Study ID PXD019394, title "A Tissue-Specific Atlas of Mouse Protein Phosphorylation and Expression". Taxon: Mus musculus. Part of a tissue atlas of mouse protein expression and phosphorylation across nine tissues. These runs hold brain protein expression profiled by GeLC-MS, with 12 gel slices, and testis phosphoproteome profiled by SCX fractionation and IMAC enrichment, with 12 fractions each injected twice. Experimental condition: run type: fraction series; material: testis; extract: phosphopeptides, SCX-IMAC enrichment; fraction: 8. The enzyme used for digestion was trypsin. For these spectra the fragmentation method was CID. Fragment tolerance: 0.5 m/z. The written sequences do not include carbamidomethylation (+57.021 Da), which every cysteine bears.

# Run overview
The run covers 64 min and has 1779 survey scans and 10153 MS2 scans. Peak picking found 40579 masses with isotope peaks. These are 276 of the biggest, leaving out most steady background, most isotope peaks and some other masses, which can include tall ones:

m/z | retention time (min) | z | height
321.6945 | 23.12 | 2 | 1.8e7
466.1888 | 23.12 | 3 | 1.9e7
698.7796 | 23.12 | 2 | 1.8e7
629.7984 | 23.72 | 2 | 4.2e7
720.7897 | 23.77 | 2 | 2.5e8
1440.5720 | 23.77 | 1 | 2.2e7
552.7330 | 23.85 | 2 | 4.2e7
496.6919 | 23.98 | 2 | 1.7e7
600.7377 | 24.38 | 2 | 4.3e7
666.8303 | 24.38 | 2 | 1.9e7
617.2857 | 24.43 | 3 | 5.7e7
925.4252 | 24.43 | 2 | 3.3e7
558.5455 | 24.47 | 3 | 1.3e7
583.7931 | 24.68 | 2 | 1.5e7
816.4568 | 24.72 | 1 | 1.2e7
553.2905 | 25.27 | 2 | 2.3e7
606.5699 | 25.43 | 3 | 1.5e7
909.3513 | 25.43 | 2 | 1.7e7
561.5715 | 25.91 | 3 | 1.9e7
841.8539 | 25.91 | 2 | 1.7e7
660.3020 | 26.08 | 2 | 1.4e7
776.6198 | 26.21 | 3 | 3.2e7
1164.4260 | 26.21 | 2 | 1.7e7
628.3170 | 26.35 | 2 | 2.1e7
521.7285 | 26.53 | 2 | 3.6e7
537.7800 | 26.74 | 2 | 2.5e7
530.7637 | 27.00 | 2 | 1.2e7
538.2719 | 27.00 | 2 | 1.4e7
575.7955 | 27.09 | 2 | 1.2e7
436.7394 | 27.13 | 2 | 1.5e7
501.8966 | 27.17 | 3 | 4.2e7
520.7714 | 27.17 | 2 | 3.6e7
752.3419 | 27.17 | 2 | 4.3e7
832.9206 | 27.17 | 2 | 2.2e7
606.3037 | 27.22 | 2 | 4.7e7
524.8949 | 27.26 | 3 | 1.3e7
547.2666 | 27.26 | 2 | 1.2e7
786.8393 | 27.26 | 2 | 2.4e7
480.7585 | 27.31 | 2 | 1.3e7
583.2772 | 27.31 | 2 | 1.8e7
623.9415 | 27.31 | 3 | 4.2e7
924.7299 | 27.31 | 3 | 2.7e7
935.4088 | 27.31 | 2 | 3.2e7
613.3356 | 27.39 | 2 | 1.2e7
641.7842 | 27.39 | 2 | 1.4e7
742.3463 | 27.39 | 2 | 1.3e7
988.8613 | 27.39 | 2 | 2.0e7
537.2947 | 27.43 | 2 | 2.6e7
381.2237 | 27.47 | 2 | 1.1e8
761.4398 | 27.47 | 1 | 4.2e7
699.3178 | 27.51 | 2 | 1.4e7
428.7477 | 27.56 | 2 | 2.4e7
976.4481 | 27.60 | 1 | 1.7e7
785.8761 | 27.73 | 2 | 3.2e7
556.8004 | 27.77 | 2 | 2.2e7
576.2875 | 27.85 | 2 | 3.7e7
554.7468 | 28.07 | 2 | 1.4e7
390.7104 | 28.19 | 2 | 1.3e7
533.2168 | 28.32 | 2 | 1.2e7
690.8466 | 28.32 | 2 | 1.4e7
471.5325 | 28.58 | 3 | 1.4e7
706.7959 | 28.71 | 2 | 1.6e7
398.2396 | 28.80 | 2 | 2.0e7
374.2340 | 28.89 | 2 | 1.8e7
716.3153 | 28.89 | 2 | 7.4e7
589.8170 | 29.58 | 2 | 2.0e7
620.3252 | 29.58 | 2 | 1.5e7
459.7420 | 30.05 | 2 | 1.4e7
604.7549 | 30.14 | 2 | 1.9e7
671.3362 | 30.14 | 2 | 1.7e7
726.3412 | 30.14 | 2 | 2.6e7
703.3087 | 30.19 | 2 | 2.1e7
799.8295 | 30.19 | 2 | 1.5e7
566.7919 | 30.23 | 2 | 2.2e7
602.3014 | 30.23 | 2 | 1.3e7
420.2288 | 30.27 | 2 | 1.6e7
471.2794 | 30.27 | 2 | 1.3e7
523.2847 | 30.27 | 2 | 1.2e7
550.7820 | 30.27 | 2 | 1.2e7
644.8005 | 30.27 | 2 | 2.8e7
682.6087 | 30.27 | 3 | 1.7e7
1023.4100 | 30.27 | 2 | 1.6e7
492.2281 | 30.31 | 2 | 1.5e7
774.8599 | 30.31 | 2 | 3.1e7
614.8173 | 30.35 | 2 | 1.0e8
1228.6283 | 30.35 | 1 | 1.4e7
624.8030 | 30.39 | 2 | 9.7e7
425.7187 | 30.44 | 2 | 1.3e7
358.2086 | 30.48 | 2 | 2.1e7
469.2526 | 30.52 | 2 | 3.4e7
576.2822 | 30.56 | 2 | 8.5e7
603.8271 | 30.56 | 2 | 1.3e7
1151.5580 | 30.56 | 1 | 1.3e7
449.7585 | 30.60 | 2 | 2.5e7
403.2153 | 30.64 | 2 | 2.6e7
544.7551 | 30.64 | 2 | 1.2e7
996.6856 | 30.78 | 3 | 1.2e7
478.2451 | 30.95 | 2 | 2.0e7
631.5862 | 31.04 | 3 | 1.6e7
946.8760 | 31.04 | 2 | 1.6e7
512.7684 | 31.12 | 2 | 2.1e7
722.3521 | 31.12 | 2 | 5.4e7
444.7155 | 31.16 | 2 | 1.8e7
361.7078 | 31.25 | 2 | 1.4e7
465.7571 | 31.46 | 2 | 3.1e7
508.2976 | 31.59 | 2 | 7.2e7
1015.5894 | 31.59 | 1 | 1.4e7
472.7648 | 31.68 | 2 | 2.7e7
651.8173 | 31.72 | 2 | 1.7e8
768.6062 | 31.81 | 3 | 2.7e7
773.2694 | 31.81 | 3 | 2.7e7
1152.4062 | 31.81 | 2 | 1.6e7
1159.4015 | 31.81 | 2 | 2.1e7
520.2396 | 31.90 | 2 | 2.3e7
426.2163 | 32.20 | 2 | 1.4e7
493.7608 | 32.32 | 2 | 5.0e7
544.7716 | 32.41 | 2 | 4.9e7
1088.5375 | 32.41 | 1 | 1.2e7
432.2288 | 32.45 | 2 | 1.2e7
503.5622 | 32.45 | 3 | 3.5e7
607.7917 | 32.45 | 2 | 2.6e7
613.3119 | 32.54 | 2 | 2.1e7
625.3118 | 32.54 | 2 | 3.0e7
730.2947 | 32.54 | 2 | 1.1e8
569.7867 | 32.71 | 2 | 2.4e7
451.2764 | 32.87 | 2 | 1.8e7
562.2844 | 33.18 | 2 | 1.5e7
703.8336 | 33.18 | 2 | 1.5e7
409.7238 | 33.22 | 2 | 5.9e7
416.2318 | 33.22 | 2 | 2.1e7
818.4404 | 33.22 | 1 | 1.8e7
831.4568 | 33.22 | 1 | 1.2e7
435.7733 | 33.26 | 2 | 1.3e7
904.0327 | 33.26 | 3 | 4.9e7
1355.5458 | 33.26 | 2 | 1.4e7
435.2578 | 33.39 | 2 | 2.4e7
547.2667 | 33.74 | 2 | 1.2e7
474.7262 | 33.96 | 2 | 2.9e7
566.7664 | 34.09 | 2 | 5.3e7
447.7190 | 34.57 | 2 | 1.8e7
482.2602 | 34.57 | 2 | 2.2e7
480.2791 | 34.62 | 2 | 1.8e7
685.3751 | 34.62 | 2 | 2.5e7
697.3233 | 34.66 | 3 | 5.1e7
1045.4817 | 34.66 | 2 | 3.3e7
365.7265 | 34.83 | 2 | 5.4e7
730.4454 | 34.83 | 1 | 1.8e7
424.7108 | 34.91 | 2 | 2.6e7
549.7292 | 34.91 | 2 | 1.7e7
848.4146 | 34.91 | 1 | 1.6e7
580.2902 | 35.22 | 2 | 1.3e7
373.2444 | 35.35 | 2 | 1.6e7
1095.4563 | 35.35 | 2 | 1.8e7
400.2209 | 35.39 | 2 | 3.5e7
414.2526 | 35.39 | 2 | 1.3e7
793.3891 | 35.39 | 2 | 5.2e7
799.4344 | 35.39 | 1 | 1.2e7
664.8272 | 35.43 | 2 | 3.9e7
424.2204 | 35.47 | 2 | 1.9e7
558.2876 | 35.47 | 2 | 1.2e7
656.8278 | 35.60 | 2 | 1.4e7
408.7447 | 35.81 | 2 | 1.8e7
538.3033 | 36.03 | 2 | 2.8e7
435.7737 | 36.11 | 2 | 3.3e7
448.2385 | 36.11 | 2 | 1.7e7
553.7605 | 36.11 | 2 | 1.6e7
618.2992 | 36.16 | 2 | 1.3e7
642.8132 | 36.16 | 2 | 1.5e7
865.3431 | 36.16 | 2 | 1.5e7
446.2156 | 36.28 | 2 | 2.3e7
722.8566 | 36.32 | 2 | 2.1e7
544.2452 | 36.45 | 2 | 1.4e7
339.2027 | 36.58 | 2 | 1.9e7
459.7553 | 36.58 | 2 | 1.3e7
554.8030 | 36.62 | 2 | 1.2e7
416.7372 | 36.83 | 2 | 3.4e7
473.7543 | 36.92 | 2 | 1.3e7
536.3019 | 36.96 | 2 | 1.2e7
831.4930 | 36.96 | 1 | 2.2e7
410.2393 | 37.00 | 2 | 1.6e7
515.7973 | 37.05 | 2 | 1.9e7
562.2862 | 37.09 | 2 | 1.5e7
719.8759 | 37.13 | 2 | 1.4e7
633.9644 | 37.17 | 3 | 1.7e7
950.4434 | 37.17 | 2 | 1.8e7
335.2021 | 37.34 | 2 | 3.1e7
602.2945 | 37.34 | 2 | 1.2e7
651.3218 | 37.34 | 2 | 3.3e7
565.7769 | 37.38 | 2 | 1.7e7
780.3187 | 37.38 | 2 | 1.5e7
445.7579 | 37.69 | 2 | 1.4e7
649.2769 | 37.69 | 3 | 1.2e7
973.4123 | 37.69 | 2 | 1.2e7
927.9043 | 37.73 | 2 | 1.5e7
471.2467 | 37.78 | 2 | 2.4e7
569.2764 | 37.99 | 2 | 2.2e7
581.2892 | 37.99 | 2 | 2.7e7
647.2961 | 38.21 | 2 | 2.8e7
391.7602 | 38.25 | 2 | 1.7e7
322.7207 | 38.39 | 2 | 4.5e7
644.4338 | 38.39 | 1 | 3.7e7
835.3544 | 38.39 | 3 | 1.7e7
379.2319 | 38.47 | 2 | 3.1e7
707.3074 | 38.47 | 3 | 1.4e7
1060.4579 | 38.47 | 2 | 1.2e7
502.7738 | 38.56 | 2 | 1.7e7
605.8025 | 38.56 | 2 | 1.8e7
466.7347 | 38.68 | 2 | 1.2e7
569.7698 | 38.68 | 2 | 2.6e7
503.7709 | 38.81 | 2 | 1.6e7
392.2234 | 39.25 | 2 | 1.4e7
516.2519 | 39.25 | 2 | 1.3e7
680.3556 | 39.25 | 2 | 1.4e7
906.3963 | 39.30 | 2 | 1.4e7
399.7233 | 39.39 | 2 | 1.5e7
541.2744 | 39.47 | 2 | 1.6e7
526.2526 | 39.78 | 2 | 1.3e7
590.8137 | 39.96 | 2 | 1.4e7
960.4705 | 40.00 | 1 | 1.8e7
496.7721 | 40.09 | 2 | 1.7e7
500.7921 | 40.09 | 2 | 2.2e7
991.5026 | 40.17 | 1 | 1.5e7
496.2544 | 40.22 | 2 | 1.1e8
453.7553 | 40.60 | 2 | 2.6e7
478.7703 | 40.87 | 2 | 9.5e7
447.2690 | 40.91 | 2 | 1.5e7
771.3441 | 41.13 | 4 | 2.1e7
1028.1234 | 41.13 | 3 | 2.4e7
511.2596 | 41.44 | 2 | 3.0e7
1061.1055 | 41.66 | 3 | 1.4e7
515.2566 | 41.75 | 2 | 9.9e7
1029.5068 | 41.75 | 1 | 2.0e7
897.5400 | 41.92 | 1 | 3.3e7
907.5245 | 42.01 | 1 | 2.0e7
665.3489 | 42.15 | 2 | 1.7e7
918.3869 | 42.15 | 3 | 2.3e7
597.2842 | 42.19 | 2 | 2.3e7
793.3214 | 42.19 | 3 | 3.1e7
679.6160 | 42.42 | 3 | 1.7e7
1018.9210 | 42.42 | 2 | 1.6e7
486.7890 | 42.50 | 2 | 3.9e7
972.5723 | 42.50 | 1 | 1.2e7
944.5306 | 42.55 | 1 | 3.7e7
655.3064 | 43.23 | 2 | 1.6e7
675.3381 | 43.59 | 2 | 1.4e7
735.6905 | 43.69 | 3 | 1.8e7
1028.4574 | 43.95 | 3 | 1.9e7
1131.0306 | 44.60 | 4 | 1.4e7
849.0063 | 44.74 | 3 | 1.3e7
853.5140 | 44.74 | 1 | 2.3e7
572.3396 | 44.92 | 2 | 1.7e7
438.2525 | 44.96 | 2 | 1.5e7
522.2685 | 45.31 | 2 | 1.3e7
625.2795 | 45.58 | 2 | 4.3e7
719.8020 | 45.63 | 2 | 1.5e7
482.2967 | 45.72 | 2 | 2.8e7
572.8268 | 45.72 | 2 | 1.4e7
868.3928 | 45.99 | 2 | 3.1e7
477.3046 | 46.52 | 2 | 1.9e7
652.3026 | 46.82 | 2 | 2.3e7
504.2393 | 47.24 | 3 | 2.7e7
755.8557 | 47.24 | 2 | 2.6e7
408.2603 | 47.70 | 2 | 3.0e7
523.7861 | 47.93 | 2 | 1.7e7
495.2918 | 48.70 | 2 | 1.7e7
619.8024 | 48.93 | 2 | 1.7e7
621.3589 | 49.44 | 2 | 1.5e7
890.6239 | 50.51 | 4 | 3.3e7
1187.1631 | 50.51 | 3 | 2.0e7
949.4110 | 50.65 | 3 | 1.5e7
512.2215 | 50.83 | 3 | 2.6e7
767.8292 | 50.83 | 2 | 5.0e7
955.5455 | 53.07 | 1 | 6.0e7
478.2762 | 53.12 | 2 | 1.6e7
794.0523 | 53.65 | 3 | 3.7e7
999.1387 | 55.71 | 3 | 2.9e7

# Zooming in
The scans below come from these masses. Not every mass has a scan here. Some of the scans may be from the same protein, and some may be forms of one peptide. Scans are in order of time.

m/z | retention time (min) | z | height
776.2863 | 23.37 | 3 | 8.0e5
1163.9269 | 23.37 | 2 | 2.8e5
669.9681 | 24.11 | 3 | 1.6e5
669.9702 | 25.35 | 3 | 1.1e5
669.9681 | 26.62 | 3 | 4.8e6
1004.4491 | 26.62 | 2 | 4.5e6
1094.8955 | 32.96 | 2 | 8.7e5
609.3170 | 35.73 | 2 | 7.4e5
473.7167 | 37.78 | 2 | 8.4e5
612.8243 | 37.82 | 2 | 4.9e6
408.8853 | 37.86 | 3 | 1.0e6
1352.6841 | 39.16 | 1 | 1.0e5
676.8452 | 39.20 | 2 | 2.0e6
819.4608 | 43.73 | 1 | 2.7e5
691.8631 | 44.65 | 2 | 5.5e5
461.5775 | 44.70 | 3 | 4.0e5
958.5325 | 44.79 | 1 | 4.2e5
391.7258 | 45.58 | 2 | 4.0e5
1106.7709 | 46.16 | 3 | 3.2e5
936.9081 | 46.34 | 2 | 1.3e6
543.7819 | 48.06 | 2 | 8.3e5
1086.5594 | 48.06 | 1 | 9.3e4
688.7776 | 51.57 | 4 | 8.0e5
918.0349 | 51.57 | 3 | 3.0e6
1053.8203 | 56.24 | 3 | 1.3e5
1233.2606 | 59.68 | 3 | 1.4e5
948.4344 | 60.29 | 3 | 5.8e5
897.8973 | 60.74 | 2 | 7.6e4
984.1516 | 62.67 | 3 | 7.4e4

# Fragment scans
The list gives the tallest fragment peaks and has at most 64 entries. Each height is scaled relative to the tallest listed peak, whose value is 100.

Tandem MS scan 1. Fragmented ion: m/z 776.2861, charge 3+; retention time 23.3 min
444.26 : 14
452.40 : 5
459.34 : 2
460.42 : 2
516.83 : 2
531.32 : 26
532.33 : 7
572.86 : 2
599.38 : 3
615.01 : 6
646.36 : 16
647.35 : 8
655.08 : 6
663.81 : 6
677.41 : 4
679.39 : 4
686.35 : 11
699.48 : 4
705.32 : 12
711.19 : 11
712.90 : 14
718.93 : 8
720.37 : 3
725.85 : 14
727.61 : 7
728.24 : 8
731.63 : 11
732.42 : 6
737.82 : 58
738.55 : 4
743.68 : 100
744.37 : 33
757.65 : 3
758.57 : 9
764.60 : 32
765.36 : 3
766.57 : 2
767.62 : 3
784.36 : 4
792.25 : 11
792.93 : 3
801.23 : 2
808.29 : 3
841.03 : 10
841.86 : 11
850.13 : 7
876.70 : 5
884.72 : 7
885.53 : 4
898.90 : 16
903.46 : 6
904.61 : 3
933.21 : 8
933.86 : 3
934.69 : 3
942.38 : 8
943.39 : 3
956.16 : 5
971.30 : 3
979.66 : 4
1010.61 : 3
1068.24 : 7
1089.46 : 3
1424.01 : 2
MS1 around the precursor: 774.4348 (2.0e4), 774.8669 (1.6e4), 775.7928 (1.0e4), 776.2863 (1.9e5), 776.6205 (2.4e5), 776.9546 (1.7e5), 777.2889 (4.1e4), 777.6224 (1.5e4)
Peak assignments: 444.26: y4; 531.32: y5; 646.36: y6; 903.46: y8; 516.83: y9^2+; 1089.46: y10; 459.34: b4; 784.36: b7; 712.90: b13^2+; 841.03: b15^2+; 898.90: b16^2+; 599.38: b12-H3PO4^2+; 663.81: b13-H3PO4^2+; 728.24: b14-H3PO4^2+; 792.25: b15-H3PO4^2+; 686.35: b7-H3PO4 or y12^2+; 743.68: p-H3PO4^3+; 532.33: y5 isotope; 647.35: y6 isotope; 904.61: y8 isotope
ID: RQSSS(+79.97)SAGDS(+79.97)DGEQEDSPATR
Est. probability: 15%
Alternatives: RQSSS(+79.97)S(+79.97)AGDSDGEQEDSPATR, 15%; RQSS(+79.97)S(+79.97)SAGDSDGEQEDSPATR, 10%; RQSSSS(+79.97)AGDS(+79.97)DGEQEDSPATR, 10%
Same sequence; the site is what is uncertain.

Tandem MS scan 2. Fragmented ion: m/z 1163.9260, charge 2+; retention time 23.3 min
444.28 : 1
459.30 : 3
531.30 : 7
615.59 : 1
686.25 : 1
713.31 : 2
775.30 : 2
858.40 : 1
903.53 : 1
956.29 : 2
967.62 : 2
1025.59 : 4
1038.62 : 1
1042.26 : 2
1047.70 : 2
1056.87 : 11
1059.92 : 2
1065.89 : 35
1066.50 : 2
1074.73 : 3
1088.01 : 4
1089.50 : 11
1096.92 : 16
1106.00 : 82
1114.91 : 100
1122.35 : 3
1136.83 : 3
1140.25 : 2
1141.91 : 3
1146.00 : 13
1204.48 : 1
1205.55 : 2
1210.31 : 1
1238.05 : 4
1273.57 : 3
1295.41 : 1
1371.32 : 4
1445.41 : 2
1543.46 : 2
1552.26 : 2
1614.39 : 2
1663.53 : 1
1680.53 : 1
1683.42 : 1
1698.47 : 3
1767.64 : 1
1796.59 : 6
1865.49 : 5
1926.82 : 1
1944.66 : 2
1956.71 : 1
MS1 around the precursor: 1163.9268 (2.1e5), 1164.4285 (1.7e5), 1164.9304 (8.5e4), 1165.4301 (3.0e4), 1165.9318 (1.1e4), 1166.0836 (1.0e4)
Peak assignments: 444.28: y4; 531.30: y5; 775.30: y7; 1089.50: y10; 1371.32: y12; 1543.46: y14; 1614.39: y15; 459.30: b4; 956.29: b9; 1295.41: b12; 1552.26: b14; 1796.59: b16; 1273.57: y12-H3PO4; 1445.41: y14-H3PO4; 1683.42: y16-H3PO4; 1944.66: y19-H3PO4; 686.25: b7-H3PO4; 858.40: b9-H3PO4; 1025.59: b10-H3PO4; 1140.25: b11-H3PO4; 1698.47: b16-H3PO4; 1865.49: b17-H2O; 1114.91: p-H3PO4^2+
ID: RQSSSS(+79.97)AGDS(+79.97)DGEQEDSPATR
Est. probability: 40%
Alternatives: RQSSS(+79.97)SAGDS(+79.97)DGEQEDSPATR, 30%; RQS(+79.97)SSSAGDS(+79.97)DGEQEDSPATR, 15%; RQSS(+79.97)SSAGDS(+79.97)DGEQEDSPATR, 15%
Same sequence; the site is what is uncertain.

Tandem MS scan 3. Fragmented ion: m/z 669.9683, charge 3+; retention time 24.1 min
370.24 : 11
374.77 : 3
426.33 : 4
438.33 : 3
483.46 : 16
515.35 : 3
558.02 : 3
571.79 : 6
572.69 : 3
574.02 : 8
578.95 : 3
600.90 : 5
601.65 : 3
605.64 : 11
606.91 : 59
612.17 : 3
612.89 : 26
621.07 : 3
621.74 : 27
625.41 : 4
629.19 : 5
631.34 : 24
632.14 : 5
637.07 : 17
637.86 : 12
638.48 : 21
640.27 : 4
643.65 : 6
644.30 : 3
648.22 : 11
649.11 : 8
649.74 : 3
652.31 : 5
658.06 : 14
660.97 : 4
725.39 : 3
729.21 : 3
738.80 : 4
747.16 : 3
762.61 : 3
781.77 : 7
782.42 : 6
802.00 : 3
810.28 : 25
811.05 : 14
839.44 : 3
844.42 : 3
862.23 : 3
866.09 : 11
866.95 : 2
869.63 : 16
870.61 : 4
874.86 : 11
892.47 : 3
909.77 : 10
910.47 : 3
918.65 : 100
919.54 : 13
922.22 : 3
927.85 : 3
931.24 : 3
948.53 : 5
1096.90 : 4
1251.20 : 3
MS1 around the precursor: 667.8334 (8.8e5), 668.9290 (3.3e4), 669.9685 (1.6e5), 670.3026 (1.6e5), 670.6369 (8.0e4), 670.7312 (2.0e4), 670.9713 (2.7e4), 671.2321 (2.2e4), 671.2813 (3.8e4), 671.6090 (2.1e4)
Peak assignments: 370.24: y7^2+; 483.46: y9^2+; 574.02: y10^2+; 638.48: y11^2+; 810.28: y15^2+; 874.86: y16^2+; 918.65: y17^2+; 612.89: y17^3+; 862.23: b9; 866.09: y16-H2O^2+; 869.63: y17-H3PO4^2+; 606.91: y17-H2O^3+; 644.30: b7-H2O; 621.74: b13-H3PO4^2+
ID: TASEGSEAET(+79.97)PEAPKQPAK
Est. probability: 95%

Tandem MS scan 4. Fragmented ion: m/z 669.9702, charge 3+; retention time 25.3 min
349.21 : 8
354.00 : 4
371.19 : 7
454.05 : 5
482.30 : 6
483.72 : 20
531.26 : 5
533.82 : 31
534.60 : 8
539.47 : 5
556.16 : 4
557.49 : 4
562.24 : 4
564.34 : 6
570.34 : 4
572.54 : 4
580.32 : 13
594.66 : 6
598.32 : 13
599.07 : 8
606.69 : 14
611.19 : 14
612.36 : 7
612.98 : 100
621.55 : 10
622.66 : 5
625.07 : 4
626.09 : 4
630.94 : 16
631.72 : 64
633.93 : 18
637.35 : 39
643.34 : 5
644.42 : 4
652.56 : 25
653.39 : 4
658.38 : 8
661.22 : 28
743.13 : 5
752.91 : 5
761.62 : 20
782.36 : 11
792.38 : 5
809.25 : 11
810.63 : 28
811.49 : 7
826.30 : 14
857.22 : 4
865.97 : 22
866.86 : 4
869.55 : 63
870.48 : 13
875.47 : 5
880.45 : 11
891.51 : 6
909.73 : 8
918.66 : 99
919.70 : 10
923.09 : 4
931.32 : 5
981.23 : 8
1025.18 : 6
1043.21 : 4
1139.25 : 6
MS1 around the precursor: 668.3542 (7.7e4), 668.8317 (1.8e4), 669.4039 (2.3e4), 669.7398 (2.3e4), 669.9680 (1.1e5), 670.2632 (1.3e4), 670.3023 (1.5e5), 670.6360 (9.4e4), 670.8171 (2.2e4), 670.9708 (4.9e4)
The same precursor as scan 3. A modification may sit on another residue here, which would move the fragments between the two sites. Recurring here: that scan's y9^2+, y15^2+ and y17^2+.
Peak assignments: 483.72: y9^2+; 533.82: y10^2+; 598.32: y11^2+; 633.93: y12^2+; 782.36: y14^2+; 810.63: y15^2+; 918.66: y17^2+; 1043.21: b10; 761.62: y15-H3PO4^2+; 865.97: y16-H2O^2+; 869.55: y17-H3PO4^2+; 371.19: b4-H2O; 612.98: y17^3+ or b6; 637.35: p-H3PO4^3+
ID: TASEGS(+79.97)EAETPEAPKQPAK
Est. probability: 95%

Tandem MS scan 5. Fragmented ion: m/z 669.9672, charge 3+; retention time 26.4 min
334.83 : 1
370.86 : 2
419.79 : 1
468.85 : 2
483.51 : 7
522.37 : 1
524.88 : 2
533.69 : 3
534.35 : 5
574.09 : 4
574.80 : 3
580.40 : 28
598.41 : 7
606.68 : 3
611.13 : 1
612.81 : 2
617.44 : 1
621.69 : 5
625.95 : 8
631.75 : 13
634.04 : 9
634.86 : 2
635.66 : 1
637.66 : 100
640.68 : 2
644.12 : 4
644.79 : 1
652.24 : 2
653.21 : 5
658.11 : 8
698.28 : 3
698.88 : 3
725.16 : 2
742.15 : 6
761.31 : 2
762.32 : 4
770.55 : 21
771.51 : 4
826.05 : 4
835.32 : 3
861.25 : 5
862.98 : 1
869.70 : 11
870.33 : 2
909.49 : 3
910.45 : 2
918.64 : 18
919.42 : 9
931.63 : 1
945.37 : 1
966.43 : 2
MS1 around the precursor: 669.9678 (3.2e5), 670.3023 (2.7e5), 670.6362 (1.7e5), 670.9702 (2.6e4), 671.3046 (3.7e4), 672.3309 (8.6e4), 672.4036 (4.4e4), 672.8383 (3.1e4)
Same precursor as scan 4. A modification may sit on another residue here, which would move the fragments between the two sites. The peaks in common include that scan's y9^2+, y11^2+, y12^2+ and y17^2+.
Peak assignments: 483.51: y9^2+; 598.41: y11^2+; 634.04: y12^2+; 698.28: y13^2+; 770.55: y15^2+; 918.64: y17^2+; 869.70: y17-H3PO4^2+; 644.12: b7-H3PO4; 945.37: b10-H3PO4; 621.69: b13-H3PO4^2+; 637.66: p-H3PO4^3+
ID: TAS(+79.97)EGSEAETPEAPKQPAK
Est. probability: 50%
Alternatives: TASEGS(+79.97)EAETPEAPKQPAK, 35%; T(+79.97)ASEGSEAETPEAPKQPAK, 10%
Same sequence; the site is what is uncertain.

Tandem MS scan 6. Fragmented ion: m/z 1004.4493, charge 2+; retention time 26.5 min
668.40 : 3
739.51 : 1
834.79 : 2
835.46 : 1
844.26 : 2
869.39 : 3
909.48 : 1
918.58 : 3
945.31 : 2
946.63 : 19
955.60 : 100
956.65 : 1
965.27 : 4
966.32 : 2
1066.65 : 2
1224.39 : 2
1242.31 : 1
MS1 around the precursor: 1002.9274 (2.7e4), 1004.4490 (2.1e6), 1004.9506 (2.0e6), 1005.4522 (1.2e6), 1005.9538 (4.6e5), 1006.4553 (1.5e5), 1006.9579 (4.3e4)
Peak assignments: 668.40: y6; 739.51: y7; 1066.65: y10; 834.79: y16^2+; 918.58: y17^2+; 869.39: y17-H3PO4^2+; 844.26: b9-H3PO4; 945.31: b10-H3PO4; 955.60: p-H3PO4^2+
ID: TAS(+79.97)EGSEAETPEAPKQPAK
Est. probability: 65%
Alternatives: TASEGS(+79.97)EAETPEAPKQPAK, 15%; TASEGSEAET(+79.97)PEAPKQPAK, 5%
Same sequence; the site is what is uncertain.

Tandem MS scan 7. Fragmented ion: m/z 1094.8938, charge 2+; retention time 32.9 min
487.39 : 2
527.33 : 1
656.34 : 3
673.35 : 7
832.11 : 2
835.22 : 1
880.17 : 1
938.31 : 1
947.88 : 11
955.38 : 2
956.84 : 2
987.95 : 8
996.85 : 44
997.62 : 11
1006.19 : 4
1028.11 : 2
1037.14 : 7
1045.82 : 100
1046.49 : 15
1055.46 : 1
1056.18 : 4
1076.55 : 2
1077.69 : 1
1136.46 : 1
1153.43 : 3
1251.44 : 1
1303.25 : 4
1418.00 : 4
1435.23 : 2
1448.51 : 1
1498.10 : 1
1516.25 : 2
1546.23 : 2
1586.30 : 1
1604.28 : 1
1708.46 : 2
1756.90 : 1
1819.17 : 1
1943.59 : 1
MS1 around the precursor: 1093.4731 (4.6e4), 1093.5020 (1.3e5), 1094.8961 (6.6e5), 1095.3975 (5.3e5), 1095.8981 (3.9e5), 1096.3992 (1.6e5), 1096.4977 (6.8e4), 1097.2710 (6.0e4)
Peak assignments: 487.39: y4; 673.35: y6; 527.33: b4; 1943.59: b15; 1153.43: y10-H3PO4; 1136.46: b9-H3PO4; 1303.25: b10-H3PO4; 1045.82: p-H3PO4^2+
ID: RQELES(+79.97)DS(+79.97)ES(+79.97)DGELQAR
Est. probability: 98%

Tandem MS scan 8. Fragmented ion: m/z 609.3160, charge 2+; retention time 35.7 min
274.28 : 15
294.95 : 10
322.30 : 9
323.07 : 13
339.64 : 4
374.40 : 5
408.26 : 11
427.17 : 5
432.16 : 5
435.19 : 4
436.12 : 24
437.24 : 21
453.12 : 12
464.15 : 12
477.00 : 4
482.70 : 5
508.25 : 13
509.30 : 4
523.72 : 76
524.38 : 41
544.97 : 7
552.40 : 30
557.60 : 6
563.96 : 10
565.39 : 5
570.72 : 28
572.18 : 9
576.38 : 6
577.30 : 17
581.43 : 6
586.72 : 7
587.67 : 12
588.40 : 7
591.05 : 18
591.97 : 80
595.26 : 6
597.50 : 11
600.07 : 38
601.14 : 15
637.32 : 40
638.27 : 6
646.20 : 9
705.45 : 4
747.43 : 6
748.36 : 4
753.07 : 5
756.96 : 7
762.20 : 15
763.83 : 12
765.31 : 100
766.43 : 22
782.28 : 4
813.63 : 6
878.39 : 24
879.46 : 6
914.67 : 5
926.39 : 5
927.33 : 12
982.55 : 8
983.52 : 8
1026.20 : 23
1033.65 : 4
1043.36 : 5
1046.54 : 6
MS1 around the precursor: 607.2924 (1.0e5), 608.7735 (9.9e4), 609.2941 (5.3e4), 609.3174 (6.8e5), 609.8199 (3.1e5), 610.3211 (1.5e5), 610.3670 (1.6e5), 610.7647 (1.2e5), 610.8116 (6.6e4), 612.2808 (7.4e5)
Peak assignments: 274.28: y2; 437.24: y3; 508.25: y4; 637.32: y5; 765.31: y6; 878.39: y7; 1046.54: y9; 523.72: y9^2+; 552.40: y10^2+; 453.12: b5; 1043.36: b10; 747.43: y6-H2O; 323.07: b4-NH3; 435.19: b5-H2O; 436.12: b5-NH3; 926.39: b9-H2O; 927.33: b9-NH3; 600.07: p-H2O^2+; 509.30: y4 isotope; 638.27: y5 isotope; 766.43: y6 isotope; 879.46: y7 isotope
ID: NGPALQEAYVR
Est. probability: 99%

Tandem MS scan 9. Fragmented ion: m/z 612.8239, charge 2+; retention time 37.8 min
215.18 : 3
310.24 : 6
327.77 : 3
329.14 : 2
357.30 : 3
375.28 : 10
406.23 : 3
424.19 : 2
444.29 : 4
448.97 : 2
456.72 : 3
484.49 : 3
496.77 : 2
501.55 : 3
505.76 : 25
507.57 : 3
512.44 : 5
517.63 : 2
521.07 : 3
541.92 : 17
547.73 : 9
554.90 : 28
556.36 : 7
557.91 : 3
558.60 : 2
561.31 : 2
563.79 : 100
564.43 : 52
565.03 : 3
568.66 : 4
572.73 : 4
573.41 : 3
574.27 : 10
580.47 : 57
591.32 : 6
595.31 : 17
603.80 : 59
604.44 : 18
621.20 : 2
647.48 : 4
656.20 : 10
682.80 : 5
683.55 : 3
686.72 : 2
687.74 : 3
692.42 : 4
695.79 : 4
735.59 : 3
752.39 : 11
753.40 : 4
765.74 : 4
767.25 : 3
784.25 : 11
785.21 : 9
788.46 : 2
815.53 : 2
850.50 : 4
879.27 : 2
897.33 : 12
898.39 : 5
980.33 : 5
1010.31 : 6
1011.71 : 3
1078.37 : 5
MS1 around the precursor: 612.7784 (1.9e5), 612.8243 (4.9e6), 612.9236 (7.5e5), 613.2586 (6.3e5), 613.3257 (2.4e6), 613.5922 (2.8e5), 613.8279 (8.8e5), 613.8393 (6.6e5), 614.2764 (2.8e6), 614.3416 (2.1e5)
Peak assignments: 375.28: y3; 541.92: y4; 656.20: y5; 784.25: y6; 897.33: y7; 1010.31: y8; 505.76: y8^2+; 215.18: b2; 850.50: b7; 1078.37: b9; 444.29: y4-H3PO4; 767.25: y6-NH3; 879.27: y7-H2O; 310.24: b3-H2O; 752.39: b7-H3PO4; 980.33: b9-H3PO4; 563.79: p-H3PO4^2+; 603.80: p-H2O^2+; 753.40: b7-H3PO4 isotope; 898.39: y7 isotope
ID: LTLLKNS(+79.97)PMK
Est. probability: 99%

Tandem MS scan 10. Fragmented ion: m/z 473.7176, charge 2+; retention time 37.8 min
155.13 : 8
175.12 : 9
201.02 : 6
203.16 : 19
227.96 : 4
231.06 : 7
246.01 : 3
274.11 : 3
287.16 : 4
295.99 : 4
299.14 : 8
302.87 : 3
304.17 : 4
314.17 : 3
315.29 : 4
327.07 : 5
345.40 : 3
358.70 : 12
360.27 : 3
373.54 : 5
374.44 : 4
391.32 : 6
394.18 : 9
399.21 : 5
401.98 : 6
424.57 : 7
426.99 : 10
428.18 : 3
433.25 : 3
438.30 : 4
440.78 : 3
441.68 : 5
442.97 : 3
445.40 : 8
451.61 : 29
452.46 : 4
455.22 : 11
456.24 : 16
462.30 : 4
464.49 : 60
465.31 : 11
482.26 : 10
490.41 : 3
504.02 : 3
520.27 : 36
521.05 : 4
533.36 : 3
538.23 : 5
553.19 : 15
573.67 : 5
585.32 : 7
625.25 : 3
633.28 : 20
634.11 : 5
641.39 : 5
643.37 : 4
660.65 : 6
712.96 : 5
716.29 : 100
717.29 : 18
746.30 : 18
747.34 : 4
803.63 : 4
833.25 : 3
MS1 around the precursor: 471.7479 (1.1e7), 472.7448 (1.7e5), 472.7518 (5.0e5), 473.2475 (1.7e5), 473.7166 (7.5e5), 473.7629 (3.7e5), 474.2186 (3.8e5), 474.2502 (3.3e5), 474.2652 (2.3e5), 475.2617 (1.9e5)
Peak assignments: 175.12: y1; 482.26: y3; 553.19: y4; 716.29: y5; 358.70: y5^2+; 231.06: b2; 394.18: b3; 203.16: a2; 464.49: p-H2O^2+; 717.29: y5 isotope
ID: VMYAFCR
Est. probability: 70%

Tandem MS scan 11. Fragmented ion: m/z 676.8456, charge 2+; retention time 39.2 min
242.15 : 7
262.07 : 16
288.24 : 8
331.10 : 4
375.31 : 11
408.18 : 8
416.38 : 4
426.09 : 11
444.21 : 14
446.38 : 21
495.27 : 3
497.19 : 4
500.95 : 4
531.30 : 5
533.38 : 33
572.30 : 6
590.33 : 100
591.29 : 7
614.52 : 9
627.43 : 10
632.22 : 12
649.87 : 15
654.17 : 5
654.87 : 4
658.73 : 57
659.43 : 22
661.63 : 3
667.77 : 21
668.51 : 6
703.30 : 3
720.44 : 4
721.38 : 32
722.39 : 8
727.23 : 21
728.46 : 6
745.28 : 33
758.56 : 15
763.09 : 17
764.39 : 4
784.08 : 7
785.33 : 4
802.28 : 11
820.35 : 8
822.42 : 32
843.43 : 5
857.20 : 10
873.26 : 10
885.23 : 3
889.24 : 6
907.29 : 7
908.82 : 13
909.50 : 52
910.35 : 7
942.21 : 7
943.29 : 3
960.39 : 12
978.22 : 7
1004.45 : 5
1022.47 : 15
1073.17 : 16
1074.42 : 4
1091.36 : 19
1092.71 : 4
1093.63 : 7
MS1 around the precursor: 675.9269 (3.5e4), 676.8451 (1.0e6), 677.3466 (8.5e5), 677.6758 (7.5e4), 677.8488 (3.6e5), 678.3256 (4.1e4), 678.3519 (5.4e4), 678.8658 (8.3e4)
Peak assignments: 262.07: y2; 375.31: y3; 446.38: y4; 533.38: y5; 590.33: y6; 721.38: y7; 822.42: y8; 909.50: y9; 1022.47: y10; 1093.63: y11; 331.10: b4; 444.21: b5; 531.30: b6; 632.22: b7; 820.35: b9; 907.29: b10; 1091.36: b12; 572.30: y6-H2O; 703.30: y7-H2O; 1004.45: y10-H2O; 242.15: b3-H2O; 426.09: b5-H2O; 745.28: b8-H2O; 802.28: b9-H2O; 960.39: b11-H2O; 416.38: a5; 667.77: p-H2O^2+; 591.29: y6 isotope; 722.39: y7 isotope; 910.35: y9 isotope
ID: TSAALSTMGSAISR
Est. probability: 99%

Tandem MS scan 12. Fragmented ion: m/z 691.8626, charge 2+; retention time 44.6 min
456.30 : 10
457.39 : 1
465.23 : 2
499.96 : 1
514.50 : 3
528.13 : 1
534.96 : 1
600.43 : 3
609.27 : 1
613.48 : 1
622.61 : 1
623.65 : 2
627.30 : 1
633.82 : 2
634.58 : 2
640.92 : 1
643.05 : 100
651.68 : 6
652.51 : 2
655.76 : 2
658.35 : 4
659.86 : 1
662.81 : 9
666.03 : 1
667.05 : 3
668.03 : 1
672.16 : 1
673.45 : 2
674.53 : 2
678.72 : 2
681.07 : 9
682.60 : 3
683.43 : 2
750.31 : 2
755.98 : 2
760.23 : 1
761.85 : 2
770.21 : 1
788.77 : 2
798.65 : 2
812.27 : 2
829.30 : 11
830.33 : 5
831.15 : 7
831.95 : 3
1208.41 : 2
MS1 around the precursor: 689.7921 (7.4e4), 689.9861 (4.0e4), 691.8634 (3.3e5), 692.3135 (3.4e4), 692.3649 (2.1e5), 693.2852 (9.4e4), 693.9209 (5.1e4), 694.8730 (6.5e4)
Peak assignments: 456.30: y4; 514.50: y8^2+; 465.23: y8-H3PO4^2+; 829.30: b7-H3PO4; 643.05: p-H3PO4^2+; 830.33: b7-H3PO4 isotope
ID: LLETRFS(+79.97)PIAR
Est. probability: 99%

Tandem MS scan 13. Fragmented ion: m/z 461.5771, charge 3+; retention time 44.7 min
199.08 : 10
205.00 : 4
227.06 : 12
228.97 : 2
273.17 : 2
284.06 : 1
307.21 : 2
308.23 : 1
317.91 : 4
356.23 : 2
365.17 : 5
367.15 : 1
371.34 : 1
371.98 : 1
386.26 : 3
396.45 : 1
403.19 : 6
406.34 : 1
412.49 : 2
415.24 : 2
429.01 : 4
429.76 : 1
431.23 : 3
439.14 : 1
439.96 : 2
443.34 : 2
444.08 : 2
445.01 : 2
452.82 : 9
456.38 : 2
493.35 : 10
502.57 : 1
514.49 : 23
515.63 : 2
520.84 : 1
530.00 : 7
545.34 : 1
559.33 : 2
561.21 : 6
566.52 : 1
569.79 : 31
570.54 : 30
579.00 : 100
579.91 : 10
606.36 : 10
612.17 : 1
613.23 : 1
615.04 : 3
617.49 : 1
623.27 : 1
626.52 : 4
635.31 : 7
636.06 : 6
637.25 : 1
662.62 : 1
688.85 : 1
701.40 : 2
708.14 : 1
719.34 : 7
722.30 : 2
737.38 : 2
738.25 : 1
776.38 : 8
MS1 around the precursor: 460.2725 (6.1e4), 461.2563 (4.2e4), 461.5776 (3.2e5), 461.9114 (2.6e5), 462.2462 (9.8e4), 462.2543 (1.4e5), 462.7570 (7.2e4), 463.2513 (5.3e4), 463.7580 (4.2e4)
Peak assignments: 514.49: y8^2+; 579.00: y9^2+; 635.31: y10^2+; 227.06: b2; 307.21: b5^2+; 606.36: y5-NH3; 530.00: y9-H3PO4^2+; 199.08: a2
ID: LLETRFS(+79.97)PIAR
Est. probability: 95%

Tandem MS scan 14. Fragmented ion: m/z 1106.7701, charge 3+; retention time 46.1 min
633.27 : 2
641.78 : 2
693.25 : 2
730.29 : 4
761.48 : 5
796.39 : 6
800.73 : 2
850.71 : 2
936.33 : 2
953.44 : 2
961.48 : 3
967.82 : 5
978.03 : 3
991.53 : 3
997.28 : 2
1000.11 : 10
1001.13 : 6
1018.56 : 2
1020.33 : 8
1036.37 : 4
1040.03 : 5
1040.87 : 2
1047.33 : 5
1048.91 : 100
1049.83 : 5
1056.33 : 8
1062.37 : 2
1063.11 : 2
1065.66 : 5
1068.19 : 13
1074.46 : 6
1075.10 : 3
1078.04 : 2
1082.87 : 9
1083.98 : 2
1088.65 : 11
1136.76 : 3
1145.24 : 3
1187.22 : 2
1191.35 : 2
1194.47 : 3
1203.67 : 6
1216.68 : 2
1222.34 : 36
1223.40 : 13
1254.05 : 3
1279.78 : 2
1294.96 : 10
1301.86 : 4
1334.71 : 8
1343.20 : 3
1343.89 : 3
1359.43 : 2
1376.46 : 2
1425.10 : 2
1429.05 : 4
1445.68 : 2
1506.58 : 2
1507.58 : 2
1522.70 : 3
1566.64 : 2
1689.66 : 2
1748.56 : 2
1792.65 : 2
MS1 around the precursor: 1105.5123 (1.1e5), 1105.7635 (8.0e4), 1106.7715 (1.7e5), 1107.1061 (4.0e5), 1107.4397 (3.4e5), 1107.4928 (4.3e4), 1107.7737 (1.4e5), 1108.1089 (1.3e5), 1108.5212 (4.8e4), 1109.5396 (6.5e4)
Peak assignments: 633.27: y4; 796.39: y5; 1056.33: y7; 1048.91: y16^2+; 1187.22: y18^2+; 1294.96: y20^2+; 1445.68: y23^2+; 1566.64: y25^2+; 730.29: b7; 1222.34: b11; 1082.87: b20-H3PO4^2+; 1334.71: b23-H2O^2+; 1000.11: y16-H3PO4^2+ or y15^2+; 1223.40: b11 isotope
ID: SVNKDADSEYLPSNTS(+79.97)DDDEPYYYYCK
Est. probability: 55%
Alternatives: SVNKDADSEYLPSNT(+79.97)SDDDEPYYYYCK, 20%; SVNKDADSEYLPS(+79.97)NTSDDDEPYYYYCK, 20%
Same sequence; the site is what is uncertain.

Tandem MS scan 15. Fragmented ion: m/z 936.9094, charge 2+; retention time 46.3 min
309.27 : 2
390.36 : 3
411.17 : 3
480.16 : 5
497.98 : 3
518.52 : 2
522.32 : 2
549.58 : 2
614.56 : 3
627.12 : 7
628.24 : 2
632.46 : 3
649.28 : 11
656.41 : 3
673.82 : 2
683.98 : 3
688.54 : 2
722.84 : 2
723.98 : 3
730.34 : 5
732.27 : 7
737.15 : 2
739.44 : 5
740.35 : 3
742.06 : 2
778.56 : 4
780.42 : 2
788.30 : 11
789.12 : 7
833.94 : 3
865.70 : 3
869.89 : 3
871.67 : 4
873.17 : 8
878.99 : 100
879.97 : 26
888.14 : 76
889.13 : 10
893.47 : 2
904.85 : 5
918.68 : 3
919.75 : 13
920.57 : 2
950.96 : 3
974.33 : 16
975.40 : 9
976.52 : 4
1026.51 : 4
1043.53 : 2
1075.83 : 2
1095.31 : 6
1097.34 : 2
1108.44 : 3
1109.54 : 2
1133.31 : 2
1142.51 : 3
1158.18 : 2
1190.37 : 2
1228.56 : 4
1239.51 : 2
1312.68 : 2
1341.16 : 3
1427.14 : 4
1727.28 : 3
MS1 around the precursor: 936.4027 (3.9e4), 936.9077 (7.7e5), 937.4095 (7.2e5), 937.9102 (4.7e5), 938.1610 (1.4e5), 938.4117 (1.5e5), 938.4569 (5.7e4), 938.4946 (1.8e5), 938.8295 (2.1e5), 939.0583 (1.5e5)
Peak assignments: 649.28: y5; 974.33: y8; 1228.56: y10; 788.30: y13^2+; 411.17: b4; 497.98: b5; 732.27: b7; 1095.31: b10; 1043.53: y9-H3PO4; 739.44: y13-H3PO4^2+; 480.16: b5-H2O; 627.12: b6-H2O; 888.14: p-H3PO4^2+; 975.40: y8 isotope
ID: (-17.03)-QADLSFSS(+79.97)PVEMKNEK
Est. probability: 98%

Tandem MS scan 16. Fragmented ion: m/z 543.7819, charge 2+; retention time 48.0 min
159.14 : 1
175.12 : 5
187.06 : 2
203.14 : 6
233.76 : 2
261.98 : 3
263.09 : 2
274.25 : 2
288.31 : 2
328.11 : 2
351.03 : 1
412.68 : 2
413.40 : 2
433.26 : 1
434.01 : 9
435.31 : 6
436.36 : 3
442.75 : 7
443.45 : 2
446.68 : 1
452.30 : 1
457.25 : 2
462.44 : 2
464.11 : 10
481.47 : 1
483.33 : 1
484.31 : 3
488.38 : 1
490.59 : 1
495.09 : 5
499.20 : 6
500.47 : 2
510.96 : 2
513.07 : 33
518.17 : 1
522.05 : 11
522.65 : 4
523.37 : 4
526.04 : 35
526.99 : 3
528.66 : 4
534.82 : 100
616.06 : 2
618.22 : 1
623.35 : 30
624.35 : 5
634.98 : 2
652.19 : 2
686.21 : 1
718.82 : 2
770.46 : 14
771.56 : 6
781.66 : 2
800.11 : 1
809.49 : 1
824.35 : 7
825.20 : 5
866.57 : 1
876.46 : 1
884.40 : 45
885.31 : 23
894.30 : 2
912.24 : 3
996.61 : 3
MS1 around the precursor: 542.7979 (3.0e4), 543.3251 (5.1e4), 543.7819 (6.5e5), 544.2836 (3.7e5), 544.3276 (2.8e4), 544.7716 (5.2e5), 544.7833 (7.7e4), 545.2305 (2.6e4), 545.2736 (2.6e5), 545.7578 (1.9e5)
Peak assignments: 288.31: y2; 435.31: y3; 623.35: y5; 770.46: y6; 884.40: y7; 442.75: y7^2+; 203.14: b2; 464.11: b4; 652.19: b6; 434.01: y7-H2O^2+; 534.82: p-H2O^2+; 771.56: y6 isotope; 885.31: y7 isotope
ID: TTNFTSFIR
Est. probability: 99%

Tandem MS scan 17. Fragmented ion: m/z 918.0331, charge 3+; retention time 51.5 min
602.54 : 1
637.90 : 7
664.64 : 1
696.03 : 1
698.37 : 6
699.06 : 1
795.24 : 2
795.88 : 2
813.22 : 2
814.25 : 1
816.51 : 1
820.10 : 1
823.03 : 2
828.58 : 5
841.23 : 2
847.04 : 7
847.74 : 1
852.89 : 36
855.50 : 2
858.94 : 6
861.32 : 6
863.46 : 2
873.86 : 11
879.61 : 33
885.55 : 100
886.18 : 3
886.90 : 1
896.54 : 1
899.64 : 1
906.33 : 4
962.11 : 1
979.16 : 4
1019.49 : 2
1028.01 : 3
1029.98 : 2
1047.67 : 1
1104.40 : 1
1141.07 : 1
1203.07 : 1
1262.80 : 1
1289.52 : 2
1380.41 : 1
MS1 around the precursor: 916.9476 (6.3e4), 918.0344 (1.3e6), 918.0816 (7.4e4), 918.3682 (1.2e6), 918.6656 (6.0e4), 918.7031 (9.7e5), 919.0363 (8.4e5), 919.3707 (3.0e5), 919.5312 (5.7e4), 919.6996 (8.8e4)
Peak assignments: 698.37: y5; 637.90: y10^2+; 861.32: y22^3+; 1028.01: b19^2+; 828.58: y22-H3PO4^3+; 979.16: b19-H3PO4^2+; 885.55: p-H3PO4^3+
ID: GNGS(+79.97)GGSRENS(+79.97)TVDFSKVDMNFMR
Est. probability: 25%
Alternatives: GNGSGGS(+79.97)RENS(+79.97)TVDFSKVDMNFMR, 20%; GNGS(+79.97)GGSRENST(+79.97)VDFSKVDMNFMR, 10%; GNGS(+79.97)GGS(+79.97)RENSTVDFSKVDMNFMR, 10%
Same sequence; the site is what is uncertain.

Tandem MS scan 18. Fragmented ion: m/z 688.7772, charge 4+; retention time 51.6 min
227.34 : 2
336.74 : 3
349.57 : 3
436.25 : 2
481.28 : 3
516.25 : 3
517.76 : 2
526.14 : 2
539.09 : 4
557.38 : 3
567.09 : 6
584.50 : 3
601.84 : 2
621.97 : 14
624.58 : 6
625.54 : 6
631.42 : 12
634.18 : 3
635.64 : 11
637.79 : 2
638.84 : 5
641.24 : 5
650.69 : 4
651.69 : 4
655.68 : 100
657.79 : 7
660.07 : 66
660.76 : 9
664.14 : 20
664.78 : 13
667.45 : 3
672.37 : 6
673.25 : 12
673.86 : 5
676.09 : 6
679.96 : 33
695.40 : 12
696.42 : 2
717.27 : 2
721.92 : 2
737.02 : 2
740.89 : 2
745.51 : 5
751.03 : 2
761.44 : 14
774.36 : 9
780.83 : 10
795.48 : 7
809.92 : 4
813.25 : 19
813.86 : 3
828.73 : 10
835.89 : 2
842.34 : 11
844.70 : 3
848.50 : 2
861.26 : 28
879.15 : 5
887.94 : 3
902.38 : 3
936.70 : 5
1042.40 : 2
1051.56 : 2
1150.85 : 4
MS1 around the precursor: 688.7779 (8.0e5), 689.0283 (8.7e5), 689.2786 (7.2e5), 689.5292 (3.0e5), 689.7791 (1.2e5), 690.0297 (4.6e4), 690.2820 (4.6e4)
Peak assignments: 695.40: y11^2+; 879.15: y14^2+; 842.34: y21^3+; 861.26: y22^3+; 673.25: b13-H2O^2+; 761.44: y19-H2O^3+ or b21-H2O^3+; 813.25: y6 or b15^2+
ID: GNGS(+79.97)GGSRENS(+79.97)TVDFSKVDMNFMR
Est. probability: 30%
Alternatives: GNGS(+79.97)GGS(+79.97)RENSTVDFSKVDMNFMR, 20%; GNGSGGS(+79.97)RENS(+79.97)TVDFSKVDMNFMR, 15%; GNGS(+79.97)GGSRENST(+79.97)VDFSKVDMNFMR, 10%
Same sequence; the site is what is uncertain.

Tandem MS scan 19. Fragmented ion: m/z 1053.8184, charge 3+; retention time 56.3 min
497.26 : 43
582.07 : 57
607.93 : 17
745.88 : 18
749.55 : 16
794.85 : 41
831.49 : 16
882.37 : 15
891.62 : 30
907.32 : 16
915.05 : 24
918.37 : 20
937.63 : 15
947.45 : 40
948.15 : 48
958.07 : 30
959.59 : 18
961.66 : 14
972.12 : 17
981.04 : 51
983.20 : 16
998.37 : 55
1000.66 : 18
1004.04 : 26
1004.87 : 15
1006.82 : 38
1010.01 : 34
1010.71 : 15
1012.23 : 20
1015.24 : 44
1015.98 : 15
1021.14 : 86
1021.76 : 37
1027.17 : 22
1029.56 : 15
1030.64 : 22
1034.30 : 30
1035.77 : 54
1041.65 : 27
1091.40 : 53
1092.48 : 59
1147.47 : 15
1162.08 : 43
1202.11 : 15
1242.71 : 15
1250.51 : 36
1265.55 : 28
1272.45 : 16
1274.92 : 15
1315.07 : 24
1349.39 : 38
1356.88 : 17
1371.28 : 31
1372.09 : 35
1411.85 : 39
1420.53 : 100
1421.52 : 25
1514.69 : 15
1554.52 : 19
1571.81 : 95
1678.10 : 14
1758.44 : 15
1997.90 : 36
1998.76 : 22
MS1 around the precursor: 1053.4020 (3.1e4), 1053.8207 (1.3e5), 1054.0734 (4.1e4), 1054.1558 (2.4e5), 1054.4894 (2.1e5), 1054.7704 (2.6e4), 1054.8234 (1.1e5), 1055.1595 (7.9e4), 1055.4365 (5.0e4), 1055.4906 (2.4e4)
Peak assignments: 1571.81: y16; 1997.90: y20; 907.32: b7; 794.85: b14^2+; 1006.82: b19^2+; 1092.48: b21^2+; 1250.51: b24^2+; 1371.28: b26^2+; 1420.53: b27^2+; 947.45: b27^3+; 981.04: b28^3+; 497.26: b9-H3PO4^2+; 745.88: b14-H3PO4^2+; 891.62: b17-H2O^2+; 1265.55: b25-H3PO4^2+; 1372.09: b27-H3PO4^2+; 1411.85: b27-H2O^2+; 582.07: b10^2+ or b16^3+; 1091.40: y10 or b9; 1514.69: y15 or b29^2+; 1021.14: p-H3PO4^3+; 1998.76: y20 isotope
ID: RPS(+79.97)HEGYLAAPSLEGPGPDGDGQMQLVTSL
Est. probability: 75%
Alternatives: RPSHEGY(+79.97)LAAPSLEGPGPDGDGQMQLVTSL, 10%
Same sequence; the site is what is uncertain.

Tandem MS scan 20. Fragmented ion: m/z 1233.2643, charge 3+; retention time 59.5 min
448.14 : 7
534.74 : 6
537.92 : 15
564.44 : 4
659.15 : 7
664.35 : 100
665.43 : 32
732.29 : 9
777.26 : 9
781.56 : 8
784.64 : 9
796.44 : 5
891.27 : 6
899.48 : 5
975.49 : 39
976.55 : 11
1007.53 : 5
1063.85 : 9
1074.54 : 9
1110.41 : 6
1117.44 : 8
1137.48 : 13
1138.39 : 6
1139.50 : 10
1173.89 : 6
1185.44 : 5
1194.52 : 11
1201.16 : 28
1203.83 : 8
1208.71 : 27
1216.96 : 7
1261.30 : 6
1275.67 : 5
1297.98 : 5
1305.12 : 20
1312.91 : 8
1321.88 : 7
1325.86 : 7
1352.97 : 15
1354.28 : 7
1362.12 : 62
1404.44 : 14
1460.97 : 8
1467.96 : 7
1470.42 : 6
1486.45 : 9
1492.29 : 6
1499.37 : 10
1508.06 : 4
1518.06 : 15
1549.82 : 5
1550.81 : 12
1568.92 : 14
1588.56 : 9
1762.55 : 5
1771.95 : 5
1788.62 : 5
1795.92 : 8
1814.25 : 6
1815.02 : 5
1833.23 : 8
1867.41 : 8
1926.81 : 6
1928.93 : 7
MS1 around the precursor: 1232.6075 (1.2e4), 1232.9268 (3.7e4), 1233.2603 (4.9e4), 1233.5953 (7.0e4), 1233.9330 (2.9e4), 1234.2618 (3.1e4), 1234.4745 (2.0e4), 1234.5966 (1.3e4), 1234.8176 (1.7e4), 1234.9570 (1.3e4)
Peak assignments: 664.35: y6; 975.49: y9; 1074.54: y10; 537.92: y10^2+; 1568.92: y14; 1404.44: y26^2+; 1460.97: y27^2+; 448.14: b4; 891.27: b8; 1139.50: b21^2+; 1362.12: b25^2+; 1550.81: y14-H2O; 1352.97: b25-H2O^2+; 1518.06: b28^2+ or y28^2+; 665.43: y6 isotope; 976.55: y9 isotope
ID: (+43.01)-MDSASQDINLNSPNKGVLSDFMTDVPVDPGVVHR
Est. probability: 30%

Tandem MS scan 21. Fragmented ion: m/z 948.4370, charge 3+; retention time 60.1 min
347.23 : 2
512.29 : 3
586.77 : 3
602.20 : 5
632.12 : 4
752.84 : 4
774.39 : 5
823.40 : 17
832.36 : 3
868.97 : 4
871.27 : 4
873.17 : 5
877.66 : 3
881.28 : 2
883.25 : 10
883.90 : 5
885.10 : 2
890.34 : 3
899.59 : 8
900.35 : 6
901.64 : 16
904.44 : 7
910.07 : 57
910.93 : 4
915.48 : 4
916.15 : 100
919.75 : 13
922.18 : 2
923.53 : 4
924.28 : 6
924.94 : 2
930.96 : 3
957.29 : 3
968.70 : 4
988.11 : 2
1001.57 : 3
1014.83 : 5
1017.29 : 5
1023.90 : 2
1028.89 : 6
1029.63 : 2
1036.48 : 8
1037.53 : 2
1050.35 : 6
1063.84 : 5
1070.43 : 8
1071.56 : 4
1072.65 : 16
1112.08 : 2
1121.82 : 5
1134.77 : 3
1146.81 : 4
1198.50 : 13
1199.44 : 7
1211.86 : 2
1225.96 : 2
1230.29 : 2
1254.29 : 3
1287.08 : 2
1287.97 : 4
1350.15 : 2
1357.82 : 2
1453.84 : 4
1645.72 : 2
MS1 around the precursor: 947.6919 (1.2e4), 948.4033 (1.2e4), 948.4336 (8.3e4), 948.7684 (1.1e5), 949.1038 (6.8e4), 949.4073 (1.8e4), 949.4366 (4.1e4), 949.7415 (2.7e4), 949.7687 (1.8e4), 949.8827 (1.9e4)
Peak assignments: 1645.72: y14; 823.40: y14^2+; 1017.29: y17^2+; 957.29: b8; 1070.43: b9; 1198.50: b10; 899.59: b23^3+; 1036.48: y9-H3PO4; 1072.65: b19-H3PO4^2+ or y19-H3PO4^2+; 916.15: p-H3PO4^3+; 1037.53: y9-H3PO4 isotope; 1071.56: b9 isotope; 1199.44: b10 isotope
ID: (-17.03)-QTELFAHFIQPSAQKS(+79.97)PTS(+79.97)PLNMK
Est. probability: 75%
Alternatives: (-17.03)-QTELFAHFIQPSAQKS(+79.97)PT(+79.97)SPLNMK, 10%; (-17.03)-QTELFAHFIQPSAQKSPT(+79.97)S(+79.97)PLNMK, 5%
Same sequence; the site is what is uncertain.

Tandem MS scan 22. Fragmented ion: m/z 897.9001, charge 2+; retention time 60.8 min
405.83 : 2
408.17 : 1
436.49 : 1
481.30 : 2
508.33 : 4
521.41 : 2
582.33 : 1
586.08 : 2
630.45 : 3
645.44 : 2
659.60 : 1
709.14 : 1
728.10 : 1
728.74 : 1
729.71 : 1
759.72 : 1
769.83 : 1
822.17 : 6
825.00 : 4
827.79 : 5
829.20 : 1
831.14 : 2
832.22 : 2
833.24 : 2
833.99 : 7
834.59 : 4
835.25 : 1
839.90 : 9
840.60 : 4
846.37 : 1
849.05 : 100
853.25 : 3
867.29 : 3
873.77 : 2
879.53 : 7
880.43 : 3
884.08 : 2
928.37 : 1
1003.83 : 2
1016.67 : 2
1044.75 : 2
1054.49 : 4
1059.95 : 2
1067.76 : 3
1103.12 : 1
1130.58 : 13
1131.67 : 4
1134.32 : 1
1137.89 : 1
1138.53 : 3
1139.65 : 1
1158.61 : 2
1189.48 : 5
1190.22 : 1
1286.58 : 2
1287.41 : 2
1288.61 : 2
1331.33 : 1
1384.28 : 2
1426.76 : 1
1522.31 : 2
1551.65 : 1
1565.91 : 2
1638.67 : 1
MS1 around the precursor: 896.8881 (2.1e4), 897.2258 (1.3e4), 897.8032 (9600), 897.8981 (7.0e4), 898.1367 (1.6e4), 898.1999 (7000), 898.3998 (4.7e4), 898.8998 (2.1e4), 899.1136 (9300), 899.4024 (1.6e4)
Peak assignments: 508.33: y4; 867.29: y7; 1138.53: y10; 521.41: b9^2+; 1287.41: b11; 630.45: b6-H3PO4; 1189.48: b11-H3PO4; 849.05: p-H3PO4^2+; 1139.65: y10 isotope
ID: RSS(+79.97)VFAAEIMDAFDR
Est. probability: 75%
Alternatives: RS(+79.97)SVFAAEIMDAFDR, 25%
Same sequence; the site is what is uncertain.

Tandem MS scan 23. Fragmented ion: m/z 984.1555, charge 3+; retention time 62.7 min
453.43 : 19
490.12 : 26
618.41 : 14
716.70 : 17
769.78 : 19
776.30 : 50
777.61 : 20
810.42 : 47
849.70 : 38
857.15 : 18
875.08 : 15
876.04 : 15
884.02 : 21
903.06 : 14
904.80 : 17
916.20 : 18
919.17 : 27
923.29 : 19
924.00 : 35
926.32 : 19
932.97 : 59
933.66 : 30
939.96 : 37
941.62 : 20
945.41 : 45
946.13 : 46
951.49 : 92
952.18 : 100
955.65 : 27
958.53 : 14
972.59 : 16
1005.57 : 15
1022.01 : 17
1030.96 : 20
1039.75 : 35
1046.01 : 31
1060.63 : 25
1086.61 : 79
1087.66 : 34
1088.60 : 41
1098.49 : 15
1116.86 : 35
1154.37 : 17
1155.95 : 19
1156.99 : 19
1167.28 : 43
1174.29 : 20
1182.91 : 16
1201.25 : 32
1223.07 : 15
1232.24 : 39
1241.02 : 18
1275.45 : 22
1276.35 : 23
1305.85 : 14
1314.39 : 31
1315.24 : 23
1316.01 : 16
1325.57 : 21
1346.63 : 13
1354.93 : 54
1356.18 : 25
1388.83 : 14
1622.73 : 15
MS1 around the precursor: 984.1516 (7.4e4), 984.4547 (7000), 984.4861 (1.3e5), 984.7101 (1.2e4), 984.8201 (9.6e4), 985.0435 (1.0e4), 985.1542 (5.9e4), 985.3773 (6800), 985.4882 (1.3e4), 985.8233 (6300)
Peak assignments: 776.30: y7; 923.29: y8; 1086.61: y9; 1201.25: y10; 1314.39: y11; 849.70: y15^2+; 1354.93: y23^2+; 946.13: y24^3+; 958.53: b8; 932.97: b16^2+; 1167.28: b20^2+; 1388.83: b24^2+; 926.32: b24^3+; 1156.99: y20-H2O^2+; 1154.37: b10-H3PO4; 716.70: b12-H2O^2+; 884.02: b16-H3PO4^2+; 924.00: b16-H2O^2+; 1005.57: b17-H2O^2+; 769.78: b14-H3PO4^2+ or b13^2+; 1275.45: b23-H3PO4^2+ or b22^2+; 1305.85: y22^2+ or y23-H3PO4^2+; 951.49: p-H3PO4^3+; 1087.66: y9 isotope; 1315.24: y11 isotope
ID: NKPLS(+79.97)PIKLT(+79.97)PTSVLDYFGTESVQR
Est. probability: 75%
Alternatives: NKPLS(+79.97)PIKLTPTS(+79.97)VLDYFGTESVQR, 10%
Same sequence; the site is what is uncertain.

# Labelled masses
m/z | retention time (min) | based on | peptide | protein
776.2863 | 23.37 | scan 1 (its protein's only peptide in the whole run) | RQSSS(+79.97)SAGDS(+79.97)DGEQEDSPATR (only a guess) | Naa38, if the peptide is right (rests on one peptide)
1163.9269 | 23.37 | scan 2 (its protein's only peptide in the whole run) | RQSSSS(+79.97)AGDS(+79.97)DGEQEDSPATR (site uncertain) | Naa38 (rests on one peptide)
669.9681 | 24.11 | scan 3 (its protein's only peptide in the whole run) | TASEGSEAET(+79.97)PEAPKQPAK | Larp7 (rests on one peptide)
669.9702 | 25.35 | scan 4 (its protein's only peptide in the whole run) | TASEGS(+79.97)EAETPEAPKQPAK | Larp7 (rests on one peptide)
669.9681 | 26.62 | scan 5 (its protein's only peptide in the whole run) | TAS(+79.97)EGSEAETPEAPKQPAK (site uncertain) | Larp7 (rests on one peptide)
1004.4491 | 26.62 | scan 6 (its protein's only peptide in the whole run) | TAS(+79.97)EGSEAETPEAPKQPAK (site uncertain) | Larp7 (rests on one peptide)
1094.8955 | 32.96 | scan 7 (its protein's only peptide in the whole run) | RQELES(+79.97)DS(+79.97)ES(+79.97)DGELQAR | Setd2 (rests on one peptide)
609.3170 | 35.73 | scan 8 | NGPALQEAYVR | Dbnl
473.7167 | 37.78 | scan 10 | VMYAFCR (uncertain) | Dbnl, if the peptide is right
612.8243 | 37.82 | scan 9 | LTLLKNS(+79.97)PMK | Rfc1
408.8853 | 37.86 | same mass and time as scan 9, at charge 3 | LTLLKNS(+79.97)PMK | Rfc1
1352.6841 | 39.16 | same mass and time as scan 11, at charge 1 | TSAALSTMGSAISR | Tpd52l2
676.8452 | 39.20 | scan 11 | TSAALSTMGSAISR | Tpd52l2
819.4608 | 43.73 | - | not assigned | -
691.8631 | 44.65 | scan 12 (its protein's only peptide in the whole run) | LLETRFS(+79.97)PIAR | Fsip2l (rests on one peptide)
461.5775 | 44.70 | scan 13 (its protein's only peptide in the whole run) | LLETRFS(+79.97)PIAR | Fsip2l (rests on one peptide)
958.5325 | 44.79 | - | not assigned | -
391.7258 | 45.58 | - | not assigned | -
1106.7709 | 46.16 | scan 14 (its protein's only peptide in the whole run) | SVNKDADSEYLPSNTS(+79.97)DDDEPYYYYCK (site uncertain) | Shprh (rests on one peptide)
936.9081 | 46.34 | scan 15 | (-17.03)-QADLSFSS(+79.97)PVEMKNEK | Hnrnpc
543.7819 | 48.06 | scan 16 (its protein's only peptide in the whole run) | TTNFTSFIR | Hsf5 (rests on one peptide)
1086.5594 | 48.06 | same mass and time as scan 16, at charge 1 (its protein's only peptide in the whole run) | TTNFTSFIR | Hsf5 (rests on one peptide)
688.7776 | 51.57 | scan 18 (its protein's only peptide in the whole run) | GNGS(+79.97)GGSRENS(+79.97)TVDFSKVDMNFMR (only a guess) | Slc4a7, if the peptide is right (rests on one peptide)
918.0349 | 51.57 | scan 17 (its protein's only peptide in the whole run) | GNGS(+79.97)GGSRENS(+79.97)TVDFSKVDMNFMR (only a guess) | Slc4a7, if the peptide is right (rests on one peptide)
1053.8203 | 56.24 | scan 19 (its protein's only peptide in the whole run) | RPS(+79.97)HEGYLAAPSLEGPGPDGDGQMQLVTSL (site uncertain) | Adgrl1 (rests on one peptide)
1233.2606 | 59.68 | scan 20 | (+43.01)-MDSASQDINLNSPNKGVLSDFMTDVPVDPGVVHR (only a guess) | Tpd52l2, if the peptide is right
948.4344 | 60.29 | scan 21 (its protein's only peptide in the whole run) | (-17.03)-QTELFAHFIQPSAQKS(+79.97)PTS(+79.97)PLNMK (site uncertain) | Smarca1 (rests on one peptide)
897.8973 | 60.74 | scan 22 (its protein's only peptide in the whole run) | RSS(+79.97)VFAAEIMDAFDR (site uncertain) | Bok (rests on one peptide)
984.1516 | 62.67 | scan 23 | NKPLS(+79.97)PIKLT(+79.97)PTSVLDYFGTESVQR (site uncertain) | Rfc1

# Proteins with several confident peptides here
- Scans 9 and 23: 2 peptides of Replication factor C subunit 1 (Rfc1, P35601). These scans cover residues 151-175 and 529-538 of its 1131 residues.